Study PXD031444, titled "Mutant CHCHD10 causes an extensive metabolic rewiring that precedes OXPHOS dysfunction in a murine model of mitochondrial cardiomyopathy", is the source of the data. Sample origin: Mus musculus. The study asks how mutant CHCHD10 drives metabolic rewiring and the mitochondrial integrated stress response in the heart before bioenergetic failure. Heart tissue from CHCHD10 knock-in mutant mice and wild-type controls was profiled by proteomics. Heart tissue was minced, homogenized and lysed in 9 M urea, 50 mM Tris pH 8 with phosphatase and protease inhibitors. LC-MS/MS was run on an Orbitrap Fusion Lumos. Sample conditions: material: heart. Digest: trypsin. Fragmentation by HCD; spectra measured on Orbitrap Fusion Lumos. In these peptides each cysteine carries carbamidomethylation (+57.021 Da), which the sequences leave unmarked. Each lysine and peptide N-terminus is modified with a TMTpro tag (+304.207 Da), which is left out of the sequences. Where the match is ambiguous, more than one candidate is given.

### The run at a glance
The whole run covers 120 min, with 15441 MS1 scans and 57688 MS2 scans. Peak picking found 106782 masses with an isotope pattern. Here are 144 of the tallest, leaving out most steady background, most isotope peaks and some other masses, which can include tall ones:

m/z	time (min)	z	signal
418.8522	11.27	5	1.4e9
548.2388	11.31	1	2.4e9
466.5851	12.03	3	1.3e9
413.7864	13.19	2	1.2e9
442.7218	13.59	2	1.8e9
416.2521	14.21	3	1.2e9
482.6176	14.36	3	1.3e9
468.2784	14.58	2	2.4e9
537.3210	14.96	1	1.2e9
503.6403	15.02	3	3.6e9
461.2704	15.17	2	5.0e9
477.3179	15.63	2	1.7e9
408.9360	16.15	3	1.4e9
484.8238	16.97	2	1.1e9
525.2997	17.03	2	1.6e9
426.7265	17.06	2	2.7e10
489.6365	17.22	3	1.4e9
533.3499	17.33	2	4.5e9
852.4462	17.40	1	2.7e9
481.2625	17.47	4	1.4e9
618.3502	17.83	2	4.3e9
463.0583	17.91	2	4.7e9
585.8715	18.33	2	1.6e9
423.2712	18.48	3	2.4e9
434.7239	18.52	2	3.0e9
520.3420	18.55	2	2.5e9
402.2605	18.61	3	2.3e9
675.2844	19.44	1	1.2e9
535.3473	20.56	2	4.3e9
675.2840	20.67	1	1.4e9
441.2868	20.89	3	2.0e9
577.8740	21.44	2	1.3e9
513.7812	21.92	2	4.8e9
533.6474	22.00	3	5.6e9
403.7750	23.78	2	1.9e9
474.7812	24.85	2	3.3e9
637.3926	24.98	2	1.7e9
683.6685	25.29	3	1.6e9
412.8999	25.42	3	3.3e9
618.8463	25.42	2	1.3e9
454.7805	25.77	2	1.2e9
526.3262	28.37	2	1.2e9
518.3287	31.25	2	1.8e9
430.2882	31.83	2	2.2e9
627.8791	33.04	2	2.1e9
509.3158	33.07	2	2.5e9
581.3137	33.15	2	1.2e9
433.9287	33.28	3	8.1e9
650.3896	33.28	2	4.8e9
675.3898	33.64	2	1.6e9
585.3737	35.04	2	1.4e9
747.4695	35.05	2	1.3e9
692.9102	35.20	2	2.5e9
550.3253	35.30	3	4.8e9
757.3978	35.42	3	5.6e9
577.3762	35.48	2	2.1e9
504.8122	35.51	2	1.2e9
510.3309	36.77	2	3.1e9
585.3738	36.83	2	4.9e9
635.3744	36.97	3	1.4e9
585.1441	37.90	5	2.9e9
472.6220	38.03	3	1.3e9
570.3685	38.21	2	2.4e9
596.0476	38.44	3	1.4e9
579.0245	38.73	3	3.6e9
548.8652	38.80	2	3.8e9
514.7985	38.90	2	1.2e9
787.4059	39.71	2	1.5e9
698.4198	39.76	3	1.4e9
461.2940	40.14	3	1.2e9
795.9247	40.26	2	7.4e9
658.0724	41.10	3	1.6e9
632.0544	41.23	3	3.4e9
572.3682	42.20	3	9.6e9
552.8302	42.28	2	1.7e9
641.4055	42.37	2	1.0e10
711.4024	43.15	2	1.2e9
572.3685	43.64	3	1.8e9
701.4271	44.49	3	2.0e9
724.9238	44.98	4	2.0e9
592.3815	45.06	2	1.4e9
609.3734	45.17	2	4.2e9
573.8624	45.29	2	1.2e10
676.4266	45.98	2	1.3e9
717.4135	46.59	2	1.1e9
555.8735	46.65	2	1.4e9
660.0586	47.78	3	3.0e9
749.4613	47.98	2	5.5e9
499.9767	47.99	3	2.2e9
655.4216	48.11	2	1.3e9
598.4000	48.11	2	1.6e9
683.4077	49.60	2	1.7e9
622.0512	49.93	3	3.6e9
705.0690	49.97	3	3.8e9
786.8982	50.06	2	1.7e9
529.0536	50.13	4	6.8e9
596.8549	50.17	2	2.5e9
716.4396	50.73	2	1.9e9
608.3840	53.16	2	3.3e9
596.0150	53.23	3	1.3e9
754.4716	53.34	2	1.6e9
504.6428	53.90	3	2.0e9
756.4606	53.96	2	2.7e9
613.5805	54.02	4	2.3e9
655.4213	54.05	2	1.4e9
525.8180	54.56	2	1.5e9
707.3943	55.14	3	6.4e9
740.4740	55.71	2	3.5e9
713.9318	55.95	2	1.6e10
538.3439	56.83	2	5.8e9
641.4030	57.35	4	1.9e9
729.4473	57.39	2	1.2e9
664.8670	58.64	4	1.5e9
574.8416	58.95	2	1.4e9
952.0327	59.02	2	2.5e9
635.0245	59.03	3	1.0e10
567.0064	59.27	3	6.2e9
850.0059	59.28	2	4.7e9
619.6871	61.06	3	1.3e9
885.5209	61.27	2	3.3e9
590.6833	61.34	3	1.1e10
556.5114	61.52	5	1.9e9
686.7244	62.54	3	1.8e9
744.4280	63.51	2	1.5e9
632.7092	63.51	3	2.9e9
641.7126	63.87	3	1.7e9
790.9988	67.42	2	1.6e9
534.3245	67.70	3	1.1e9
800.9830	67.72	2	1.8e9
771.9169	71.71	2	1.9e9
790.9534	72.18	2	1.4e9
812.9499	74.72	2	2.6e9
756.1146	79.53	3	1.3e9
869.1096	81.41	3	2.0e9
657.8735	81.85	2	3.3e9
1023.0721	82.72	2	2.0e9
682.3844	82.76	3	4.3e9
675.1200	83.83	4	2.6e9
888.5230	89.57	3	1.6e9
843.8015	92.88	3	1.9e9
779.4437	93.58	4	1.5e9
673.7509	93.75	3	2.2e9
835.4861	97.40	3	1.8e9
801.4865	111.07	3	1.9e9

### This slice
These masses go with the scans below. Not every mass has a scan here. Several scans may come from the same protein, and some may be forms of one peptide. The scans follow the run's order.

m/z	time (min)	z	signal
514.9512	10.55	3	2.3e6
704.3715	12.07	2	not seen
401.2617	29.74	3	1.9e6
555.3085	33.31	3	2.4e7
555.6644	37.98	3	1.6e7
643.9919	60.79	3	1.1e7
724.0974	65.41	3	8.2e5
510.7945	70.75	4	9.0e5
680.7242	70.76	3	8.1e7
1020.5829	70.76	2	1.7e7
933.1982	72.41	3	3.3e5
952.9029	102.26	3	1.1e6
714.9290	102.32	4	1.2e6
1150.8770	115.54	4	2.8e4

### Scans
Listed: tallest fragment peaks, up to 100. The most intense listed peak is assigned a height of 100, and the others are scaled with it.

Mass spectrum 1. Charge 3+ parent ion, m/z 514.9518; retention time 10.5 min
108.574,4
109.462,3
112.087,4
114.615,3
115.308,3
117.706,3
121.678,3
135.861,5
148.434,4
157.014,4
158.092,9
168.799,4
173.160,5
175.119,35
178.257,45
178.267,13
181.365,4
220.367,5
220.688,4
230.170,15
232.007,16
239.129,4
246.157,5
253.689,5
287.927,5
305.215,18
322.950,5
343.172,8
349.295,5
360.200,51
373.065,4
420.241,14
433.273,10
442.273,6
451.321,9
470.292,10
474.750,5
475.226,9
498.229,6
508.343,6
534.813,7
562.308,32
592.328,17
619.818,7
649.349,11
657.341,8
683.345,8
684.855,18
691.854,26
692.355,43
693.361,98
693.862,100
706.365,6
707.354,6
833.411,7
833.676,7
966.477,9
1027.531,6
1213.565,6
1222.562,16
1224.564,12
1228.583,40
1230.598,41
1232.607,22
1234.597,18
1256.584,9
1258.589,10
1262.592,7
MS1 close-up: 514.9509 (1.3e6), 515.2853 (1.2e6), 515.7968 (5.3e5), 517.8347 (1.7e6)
Explained peaks: y1 +R 175.119 | y2 +A 246.157 | y3 +N 360.200 | y4 +D 475.226 | y7++ +SKE 562.308 | b1 +D 420.241 | b3++ +SK 470.292 | b4++ +E 534.813 | b5++ +D 592.328 | b6++ +N 649.349 | y1-NH3 158.092 | y3-NH3 343.172 | imm. R-NH3 112.087 | tag ion 305.215
Best match: DSKEDNAR
Certainty: very strong

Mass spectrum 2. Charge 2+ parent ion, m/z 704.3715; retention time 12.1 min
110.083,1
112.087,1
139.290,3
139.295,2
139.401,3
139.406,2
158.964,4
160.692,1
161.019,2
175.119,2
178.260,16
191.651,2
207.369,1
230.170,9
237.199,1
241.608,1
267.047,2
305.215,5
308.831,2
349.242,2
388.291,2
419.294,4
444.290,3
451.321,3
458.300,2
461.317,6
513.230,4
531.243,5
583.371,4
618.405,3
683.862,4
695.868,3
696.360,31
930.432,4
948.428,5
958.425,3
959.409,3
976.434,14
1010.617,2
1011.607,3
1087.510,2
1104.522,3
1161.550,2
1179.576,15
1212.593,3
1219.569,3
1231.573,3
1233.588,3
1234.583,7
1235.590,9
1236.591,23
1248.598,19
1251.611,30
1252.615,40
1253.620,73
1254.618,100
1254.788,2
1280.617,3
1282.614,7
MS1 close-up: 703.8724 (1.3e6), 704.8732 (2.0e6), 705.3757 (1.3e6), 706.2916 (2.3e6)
Explained peaks: -
Best match: no peptide assigned

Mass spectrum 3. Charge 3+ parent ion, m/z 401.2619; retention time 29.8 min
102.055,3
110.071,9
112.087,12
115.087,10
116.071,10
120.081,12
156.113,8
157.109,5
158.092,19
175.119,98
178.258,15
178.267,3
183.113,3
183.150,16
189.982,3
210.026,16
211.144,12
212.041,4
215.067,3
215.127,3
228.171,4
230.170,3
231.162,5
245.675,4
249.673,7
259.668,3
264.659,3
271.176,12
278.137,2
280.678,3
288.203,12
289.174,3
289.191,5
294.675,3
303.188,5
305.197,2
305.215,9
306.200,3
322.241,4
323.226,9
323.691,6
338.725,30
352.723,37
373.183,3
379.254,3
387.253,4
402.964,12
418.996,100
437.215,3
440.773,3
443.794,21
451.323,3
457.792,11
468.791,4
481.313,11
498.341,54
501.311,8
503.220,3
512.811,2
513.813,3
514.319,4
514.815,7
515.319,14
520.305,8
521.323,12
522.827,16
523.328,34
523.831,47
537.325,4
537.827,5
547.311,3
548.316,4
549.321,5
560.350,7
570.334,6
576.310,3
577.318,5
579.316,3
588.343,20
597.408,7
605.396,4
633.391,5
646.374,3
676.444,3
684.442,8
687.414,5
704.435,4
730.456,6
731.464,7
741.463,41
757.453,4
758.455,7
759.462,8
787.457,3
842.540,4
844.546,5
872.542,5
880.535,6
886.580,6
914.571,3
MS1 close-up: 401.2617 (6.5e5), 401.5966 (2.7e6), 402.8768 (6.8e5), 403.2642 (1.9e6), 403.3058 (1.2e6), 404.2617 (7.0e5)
Explained peaks: y1 +R 175.119 | y2 +L 288.203 | y4 +PI 498.341 | y4++ 249.673 | y5 +V 597.408 | y6 +S 684.442 | y7 +G 741.463 | b1++ +R 231.162 | b3++ +GS 303.188 | b4 +V 704.435 | b4++ 352.723 | b6 +PI 914.571 | b6++ 457.792 | y1-H2O 157.109 | y1-NH3 158.092 | y2-NH3 271.176 | y4-NH3 481.313 | b2-NH3 501.311 | b3-NH3 588.343 | b3-NH3++ 294.675 | b4-NH3 687.414 | a4 676.444 | a6 886.580 | imm. R-NH3 112.087 | tag ion 305.215
Best match: RGSVPILR
Certainty: very strong

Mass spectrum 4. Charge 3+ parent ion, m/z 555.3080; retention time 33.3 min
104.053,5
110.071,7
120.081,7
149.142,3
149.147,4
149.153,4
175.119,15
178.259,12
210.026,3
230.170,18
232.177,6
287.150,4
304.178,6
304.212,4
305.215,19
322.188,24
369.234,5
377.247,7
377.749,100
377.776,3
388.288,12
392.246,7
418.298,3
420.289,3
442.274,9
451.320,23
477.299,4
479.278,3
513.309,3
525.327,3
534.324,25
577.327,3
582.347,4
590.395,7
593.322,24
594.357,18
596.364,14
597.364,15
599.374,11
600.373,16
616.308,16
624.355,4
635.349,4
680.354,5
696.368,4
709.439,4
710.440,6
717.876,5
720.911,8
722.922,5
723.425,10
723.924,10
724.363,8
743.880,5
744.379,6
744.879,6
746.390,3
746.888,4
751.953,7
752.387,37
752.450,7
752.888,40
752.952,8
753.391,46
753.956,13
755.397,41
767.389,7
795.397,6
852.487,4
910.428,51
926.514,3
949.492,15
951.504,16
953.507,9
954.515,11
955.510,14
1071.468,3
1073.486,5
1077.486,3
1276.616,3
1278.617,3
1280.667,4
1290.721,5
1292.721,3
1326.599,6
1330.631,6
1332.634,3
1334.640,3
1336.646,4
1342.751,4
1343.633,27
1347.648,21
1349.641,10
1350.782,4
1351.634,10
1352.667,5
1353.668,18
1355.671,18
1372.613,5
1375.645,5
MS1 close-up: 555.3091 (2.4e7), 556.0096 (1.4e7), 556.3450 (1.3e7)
Explained peaks: y1 +K 451.320 | y2++ +R 304.212 | y3++ +F 377.749 | b1 +S 392.246 | b2 +S 479.278 | b3 +N 593.322 | b4 +M 724.363 | b5 +A 795.397 | b6 +D 910.428 | y2-NH3 590.395 | y3-NH3++ 369.234 | y4-NH3 852.487 | a4 696.368 | imm. M 104.053 | imm. F 120.081 | tag ion 305.215
Best match: SSNMADFRK
Certainty: very strong

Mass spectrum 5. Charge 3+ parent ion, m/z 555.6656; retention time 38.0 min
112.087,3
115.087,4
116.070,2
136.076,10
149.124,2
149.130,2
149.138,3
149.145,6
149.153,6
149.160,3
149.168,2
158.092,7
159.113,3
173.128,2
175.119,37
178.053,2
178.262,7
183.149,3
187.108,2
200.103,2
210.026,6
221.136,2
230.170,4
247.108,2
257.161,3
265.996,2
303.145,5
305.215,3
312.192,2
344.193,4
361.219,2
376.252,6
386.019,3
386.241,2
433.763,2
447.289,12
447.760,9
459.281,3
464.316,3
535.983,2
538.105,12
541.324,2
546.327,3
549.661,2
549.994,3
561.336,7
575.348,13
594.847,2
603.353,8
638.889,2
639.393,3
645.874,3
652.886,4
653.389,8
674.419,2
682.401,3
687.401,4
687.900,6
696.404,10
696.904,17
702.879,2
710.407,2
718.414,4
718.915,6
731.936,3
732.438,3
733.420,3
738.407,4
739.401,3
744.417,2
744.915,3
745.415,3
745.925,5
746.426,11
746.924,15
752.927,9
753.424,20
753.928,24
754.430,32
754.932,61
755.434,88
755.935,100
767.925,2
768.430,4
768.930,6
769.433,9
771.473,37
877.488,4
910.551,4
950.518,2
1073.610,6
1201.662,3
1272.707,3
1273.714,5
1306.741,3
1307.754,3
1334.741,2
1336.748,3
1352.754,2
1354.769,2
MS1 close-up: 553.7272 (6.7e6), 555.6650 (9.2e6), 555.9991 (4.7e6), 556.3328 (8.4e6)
Explained peaks: y1 +R 175.119 | y3 +SV 361.219 | y5 +TV 561.336 | y6 +L 674.419 | y7 +P 771.473 | y7++ 386.241 | b1 +A 376.252 | b2 +A 447.289 | b3 +Q 575.348 | b4 +Y 738.407 | b5++ +R 447.760 | b8++ +PLT 603.353 | b9++ +V 652.886 | b10++ +S 696.404 | y1-NH3 158.092 | y2-NH3 257.161 | y3-NH3 344.193 | y8-NH3 910.551 | y9-NH3 1073.610 | y10-NH3 1201.662 | y11-NH3 1272.707 | b5-NH3 877.488 | b10-H2O++ 687.401 | prec-H2O+++ 549.661 | prec-NH3+++ 549.994 | internal PLT 312.192 | imm. R-NH3 112.087 | imm. Y 136.076 | tag ion 305.215 | b10-H2O++ iso1 687.900
Best match: AAQYRPLTVSVR
Certainty: very strong

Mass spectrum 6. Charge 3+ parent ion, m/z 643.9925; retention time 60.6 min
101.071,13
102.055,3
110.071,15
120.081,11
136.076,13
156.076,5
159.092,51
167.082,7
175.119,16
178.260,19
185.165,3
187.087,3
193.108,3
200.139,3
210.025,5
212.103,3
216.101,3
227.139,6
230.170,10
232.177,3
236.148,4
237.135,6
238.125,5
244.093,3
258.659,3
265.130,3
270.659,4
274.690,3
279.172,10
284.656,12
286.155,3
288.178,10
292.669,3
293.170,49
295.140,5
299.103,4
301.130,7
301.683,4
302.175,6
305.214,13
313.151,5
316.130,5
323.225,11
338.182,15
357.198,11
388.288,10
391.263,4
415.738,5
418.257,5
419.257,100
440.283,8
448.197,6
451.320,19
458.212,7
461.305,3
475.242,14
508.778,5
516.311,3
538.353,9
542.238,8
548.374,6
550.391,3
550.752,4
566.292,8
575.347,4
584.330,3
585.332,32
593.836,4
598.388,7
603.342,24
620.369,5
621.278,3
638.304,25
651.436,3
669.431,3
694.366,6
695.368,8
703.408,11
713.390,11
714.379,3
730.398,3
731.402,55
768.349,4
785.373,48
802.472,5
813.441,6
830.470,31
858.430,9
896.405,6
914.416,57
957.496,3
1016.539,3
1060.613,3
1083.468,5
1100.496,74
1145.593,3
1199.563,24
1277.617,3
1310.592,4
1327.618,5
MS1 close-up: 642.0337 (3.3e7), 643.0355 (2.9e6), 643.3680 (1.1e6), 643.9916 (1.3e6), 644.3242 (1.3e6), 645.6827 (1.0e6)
Explained peaks: y1 +R 175.119 | y2 +Y 338.182 | y3 +H 475.242 | y3++ 238.125 | y4 +Y 638.304 | y5 +F 785.373 | y6 +E 914.416 | y7 +W 1100.496 | y7++ 550.752 | y8 +V 1199.563 | y9 +Q 1327.618 | b1 +N 419.257 | b2 +P 516.311 | b3 +S 603.342 | b4 +Q 731.402 | b5 +V 830.470 | b7 +WE 1145.593 | y3-NH3 458.212 | y4-NH3 621.278 | y5-NH3 768.349 | y6-H2O 896.405 | y7-NH3 1083.468 | y7-NH3++ 542.238 | y9-NH3 1310.592 | b3-H2O 585.332 | b4-H2O 713.390 | b4-NH3 714.379 | b5-NH3 813.441 | a1 391.263 | a3 575.347 | a4 703.408 | a5 802.472 | internal VW 286.155 | internal PSQ-H2O 295.140 | internal YH 301.130 | internal PSQ 313.151 | internal WE 316.130 | internal FYH 448.197 | imm. Q 101.071 | imm. E 102.055 | imm. H 110.071 | imm. F 120.081 | imm. Y 136.076 | imm. W 159.092 | tag ion 305.214
Best match: NPSQVWEFYHYR
Certainty: very strong

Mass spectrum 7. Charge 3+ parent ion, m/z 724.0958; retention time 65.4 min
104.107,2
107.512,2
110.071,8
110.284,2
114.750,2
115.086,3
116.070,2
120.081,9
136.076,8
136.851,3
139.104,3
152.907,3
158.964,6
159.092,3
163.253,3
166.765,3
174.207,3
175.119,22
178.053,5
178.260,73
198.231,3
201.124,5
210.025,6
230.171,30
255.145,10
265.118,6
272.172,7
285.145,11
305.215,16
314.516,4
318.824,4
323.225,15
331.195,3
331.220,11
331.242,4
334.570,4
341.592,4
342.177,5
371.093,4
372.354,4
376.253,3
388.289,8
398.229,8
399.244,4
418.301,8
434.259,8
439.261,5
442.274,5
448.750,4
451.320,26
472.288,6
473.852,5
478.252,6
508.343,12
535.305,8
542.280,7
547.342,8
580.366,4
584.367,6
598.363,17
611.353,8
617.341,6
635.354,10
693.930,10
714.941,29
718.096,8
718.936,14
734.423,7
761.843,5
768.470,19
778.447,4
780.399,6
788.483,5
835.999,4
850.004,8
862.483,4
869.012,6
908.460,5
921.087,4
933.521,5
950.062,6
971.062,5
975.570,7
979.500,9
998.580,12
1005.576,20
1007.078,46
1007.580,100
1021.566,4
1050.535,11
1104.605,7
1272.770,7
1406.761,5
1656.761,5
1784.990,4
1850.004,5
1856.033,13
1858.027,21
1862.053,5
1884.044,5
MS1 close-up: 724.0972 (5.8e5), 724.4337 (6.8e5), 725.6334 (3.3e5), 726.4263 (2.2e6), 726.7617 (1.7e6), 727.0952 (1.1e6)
Explained peaks: y1 +R 175.119 | y2 +P 272.172 | y4 +IS 472.288 | y5 +Y 635.354 | y6 +V 734.423 | y7 +Q 862.483 | y8 +L 975.570 | y9 +E 1104.605 | y12++ +TVK 869.012 | b1 +E 434.259 | b2 +T 535.305 | b5++ +VKE 598.363 | b7++ +LQ 718.936 | b8++ +V 768.470 | b9++ +Y 850.004 | b11++ +IS 950.062 | b12++ +P 998.580 | y2-NH3 255.145 | y3-NH3 342.177 | y5-H2O 617.341 | prec-H2O+++ 718.096 | imm. Y 136.076 | tag ion 305.215
Best match: ETVKELQVYISPR
Certainty: very strong

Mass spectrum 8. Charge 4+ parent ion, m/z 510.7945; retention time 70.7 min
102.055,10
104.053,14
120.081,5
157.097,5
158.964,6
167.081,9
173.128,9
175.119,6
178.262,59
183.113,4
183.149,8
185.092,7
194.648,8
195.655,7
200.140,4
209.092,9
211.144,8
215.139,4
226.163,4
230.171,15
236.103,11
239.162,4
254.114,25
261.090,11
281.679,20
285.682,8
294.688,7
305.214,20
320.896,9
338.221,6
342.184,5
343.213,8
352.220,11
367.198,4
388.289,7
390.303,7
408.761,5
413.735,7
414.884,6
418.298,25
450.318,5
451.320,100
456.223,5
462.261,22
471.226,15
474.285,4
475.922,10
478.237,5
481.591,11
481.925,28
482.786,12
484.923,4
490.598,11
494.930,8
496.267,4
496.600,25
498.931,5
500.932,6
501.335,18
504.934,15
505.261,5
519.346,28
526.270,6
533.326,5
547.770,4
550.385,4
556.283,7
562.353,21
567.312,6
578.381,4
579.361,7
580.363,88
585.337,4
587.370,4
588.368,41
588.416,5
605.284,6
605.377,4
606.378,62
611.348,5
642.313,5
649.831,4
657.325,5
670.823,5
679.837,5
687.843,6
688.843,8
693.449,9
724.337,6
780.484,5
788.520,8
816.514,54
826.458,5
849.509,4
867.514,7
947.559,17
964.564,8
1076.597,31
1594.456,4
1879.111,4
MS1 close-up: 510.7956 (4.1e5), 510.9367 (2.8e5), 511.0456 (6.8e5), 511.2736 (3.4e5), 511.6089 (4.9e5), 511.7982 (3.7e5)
Explained peaks: y1 +K 451.320 | y1++ 226.163 | y2 +E 580.363 | y3 +I 693.449 | y4 +S 780.484 | y5 +S 867.514 | y6 +P 964.564 | y6++ 482.786 | b1 +I 418.298 | b2 +T 519.346 | b3 +S 606.378 | b5 +PL 816.514 | b6 +M 947.559 | b7 +E 1076.597 | y2-H2O 562.353 | y2-H2O++ 281.679 | y3-H2O++ 338.221 | b2-H2O 501.335 | b3-H2O 588.368 | a1 390.303 | a3 578.381 | a5 788.520 | internal SP-CO 157.097 | internal SP-H2O 167.081 | internal PL-CO 183.149 | internal SP 185.092 | internal PL 211.144 | internal ME 261.090 | internal PLM 342.184 | internal PLME 471.226 | imm. E 102.055 | imm. M 104.053 | tag ion 305.214
Best match: ITSPLMEPSSIEK
Certainty: very strong

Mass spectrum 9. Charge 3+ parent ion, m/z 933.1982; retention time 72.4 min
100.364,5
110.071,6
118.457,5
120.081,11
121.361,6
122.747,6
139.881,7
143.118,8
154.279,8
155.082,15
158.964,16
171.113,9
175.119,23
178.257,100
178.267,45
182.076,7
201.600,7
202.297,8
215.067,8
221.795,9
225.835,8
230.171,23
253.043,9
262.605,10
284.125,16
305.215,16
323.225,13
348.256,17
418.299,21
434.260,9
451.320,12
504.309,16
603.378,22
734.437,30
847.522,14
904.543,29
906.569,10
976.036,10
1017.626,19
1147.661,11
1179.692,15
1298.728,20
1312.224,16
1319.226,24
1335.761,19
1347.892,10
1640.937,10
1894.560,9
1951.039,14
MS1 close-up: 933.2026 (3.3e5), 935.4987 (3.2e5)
Explained peaks: y1 +R 175.119 | y5 906.569 | y7 +CL 1179.692 | y9 +GV 1335.761 | y15++ 976.036 | b1 +L 418.299 | b5 734.437 | b6 +I 847.522 | b7 +G 904.543 | b8 +I 1017.626 | b20++ 1312.224 | tag ion 305.215
Best match: LGSTAIGIQTSEGVCLAVEKR
Certainty: strong

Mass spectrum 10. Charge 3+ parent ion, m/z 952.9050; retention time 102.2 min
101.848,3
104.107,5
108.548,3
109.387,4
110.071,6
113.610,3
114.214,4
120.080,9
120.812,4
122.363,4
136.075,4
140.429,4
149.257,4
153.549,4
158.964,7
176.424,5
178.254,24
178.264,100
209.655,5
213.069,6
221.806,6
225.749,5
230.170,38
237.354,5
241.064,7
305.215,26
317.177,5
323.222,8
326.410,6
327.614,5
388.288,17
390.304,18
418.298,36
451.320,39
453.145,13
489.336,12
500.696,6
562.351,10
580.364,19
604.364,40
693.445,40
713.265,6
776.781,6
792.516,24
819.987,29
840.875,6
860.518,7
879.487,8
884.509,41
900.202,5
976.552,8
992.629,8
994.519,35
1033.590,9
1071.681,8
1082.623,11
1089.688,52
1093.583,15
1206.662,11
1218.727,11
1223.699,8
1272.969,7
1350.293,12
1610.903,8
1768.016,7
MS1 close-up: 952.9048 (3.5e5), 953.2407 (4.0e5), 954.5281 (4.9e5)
Explained peaks: y1 +K 451.320 | y2 +E 580.364 | y3 +L 693.445 | y4 +V 792.516 | y6 +SI 992.629 | y7 +P 1089.688 | y8 +E 1218.727 | b1 +I 418.298 | b2 +A 489.336 | b3 +D 604.364 | b5 +FQ 879.487 | b6 +D 994.519 | b7 +V 1093.583 | b8 +L 1206.662 | b9++ +K 819.987 | b10 +E 1768.016 | b10++ 884.509 | b12++ +PS 976.552 | b14++ +IV 1082.623 | y2-H2O 562.351 | y7-H2O 1071.681 | a1 390.304 | imm. F 120.080 | tag ion 305.215
Best match: IADFQDVLKEPSIVLEK
Certainty: very strong

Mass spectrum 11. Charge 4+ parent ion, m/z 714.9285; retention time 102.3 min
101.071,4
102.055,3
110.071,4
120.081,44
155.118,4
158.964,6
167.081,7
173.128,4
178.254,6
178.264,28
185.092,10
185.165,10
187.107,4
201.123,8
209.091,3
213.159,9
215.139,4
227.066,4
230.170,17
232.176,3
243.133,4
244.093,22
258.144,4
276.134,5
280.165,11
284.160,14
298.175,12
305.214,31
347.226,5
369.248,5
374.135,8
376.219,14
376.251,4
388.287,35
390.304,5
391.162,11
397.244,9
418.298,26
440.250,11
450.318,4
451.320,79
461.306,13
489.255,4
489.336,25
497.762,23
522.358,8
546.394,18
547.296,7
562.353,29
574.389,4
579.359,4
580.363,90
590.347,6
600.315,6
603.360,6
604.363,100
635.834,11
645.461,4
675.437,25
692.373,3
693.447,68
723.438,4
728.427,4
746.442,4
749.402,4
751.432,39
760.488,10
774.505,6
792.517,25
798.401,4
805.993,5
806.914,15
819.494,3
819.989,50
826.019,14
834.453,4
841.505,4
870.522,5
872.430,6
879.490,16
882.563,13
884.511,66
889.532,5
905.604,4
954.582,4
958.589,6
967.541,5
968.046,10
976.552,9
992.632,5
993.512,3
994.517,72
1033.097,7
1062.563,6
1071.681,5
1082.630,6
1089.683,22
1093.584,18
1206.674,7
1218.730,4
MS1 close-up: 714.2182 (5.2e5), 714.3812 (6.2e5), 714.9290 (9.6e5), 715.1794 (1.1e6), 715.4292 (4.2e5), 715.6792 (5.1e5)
The same neutral mass as scan 10, in a different charge state and at about the same time. The peaks in common include that scan's b14++, y1, y2, y3, y4, y6, y7 and y8.
Explained peaks: y1 +K 451.320 | y2 +E 580.363 | y3 +L 693.447 | y3++ 347.226 | y4 +V 792.517 | y5 +I 905.604 | y6 +S 992.632 | y7 +P 1089.683 | y8 +E 1218.730 | y9++ +K 826.019 | y10++ +L 882.563 | b1 +I 418.298 | b2 +A 489.336 | b3 +D 604.363 | b4 +F 751.432 | b5 +Q 879.490 | b6 +D 994.517 | b7 +V 1093.584 | b8 +L 1206.674 | b9++ +K 819.989 | b10++ +E 884.511 | b12++ +PS 976.552 | b13++ +I 1033.097 | b14++ +V 1082.630 | y2-H2O 562.353 | y3-H2O 675.437 | y4-H2O 774.505 | y7-H2O 1071.681 | b12-H2O++ 967.541 | b12-NH3++ 968.046 | a1 390.304 | a4 723.438 | internal PS-H2O 167.081 | internal SI-CO 173.128 | internal PS 185.092 | internal VL-CO 185.165 | internal SI 201.123 | internal VL 213.159 | internal LE-CO 215.139 | internal LE 243.133 | internal QD 244.093 | internal FQ 276.134 | internal PSI-H2O 280.165 | internal PSI 298.175 | internal DFQ 391.162 | internal PSIV 397.244 | internal LK 546.394 | internal VLK 645.461 | internal KEPS 746.442 | internal DVLK 760.488 | imm. Q 101.071 | imm. E 102.055 | imm. F 120.081 | tag ion 305.214
Best match: IADFQDVLKEPSIVLEK
Certainty: very strong

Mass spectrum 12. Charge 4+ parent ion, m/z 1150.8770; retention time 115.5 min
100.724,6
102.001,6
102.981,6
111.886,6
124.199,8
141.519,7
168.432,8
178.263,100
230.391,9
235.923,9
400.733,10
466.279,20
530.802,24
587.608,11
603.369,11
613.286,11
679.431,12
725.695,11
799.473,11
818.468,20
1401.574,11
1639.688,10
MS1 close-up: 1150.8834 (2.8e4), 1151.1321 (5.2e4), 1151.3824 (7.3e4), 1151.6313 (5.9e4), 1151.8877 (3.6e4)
Explained peaks: y3 +KDI 679.431 | b3 +LNA 603.369 | b5 +TN 818.468
Best match: LNATNIELATVQPGQNFHM(+15.99)FTKEELEEVIKDI
Certainty: weak

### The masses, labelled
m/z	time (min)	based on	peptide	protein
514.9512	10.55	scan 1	DSKEDNAR	Rrad
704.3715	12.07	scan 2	unknown	-
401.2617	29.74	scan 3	RGSVPILR	Epb42
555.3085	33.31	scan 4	SSNMADFRK	Sirt5
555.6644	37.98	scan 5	AAQYRPLTVSVR	Epb42
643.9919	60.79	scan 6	NPSQVWEFYHYR	Sirt5
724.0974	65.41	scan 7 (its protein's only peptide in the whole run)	ETVKELQVYISPR	Vcam1 (rests on one peptide)
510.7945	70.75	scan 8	ITSPLMEPSSIEK	Psma5
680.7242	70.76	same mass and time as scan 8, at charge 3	ITSPLMEPSSIEK	Psma5
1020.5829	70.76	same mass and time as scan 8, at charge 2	ITSPLMEPSSIEK	Psma5
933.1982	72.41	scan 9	LGSTAIGIQTSEGVCLAVEKR	Psma5
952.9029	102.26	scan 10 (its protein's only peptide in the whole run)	IADFQDVLKEPSIVLEK	Tbc1d13 (rests on one peptide)
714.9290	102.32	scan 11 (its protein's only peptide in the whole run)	IADFQDVLKEPSIVLEK	Tbc1d13 (rests on one peptide)
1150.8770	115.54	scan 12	LNATNIELATVQPGQNFHM(+15.99)FTKEELEEVIKDI (uncertain)	Psma5, if the peptide is right

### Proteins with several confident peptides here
- Scans 3 and 5: 2 peptides of Protein 4.2 (Epb42, P49222). These scans cover residues 246-253 and 598-609 of its 691 residues.
- Scans 4 and 6: 2 peptides of NAD-dependent protein deacylase sirtuin-5, mitochondrial (Sirt5, Q8K2C6). These scans cover residues 37-45 and 94-105 of its 310 residues.
- Scans 8 and 9: 2 peptides of Proteasome subunit alpha type-5 (Psma5, Q9Z2U1). These scans cover residues 33-66 of its 241 residues. Scan 12 may belong here too.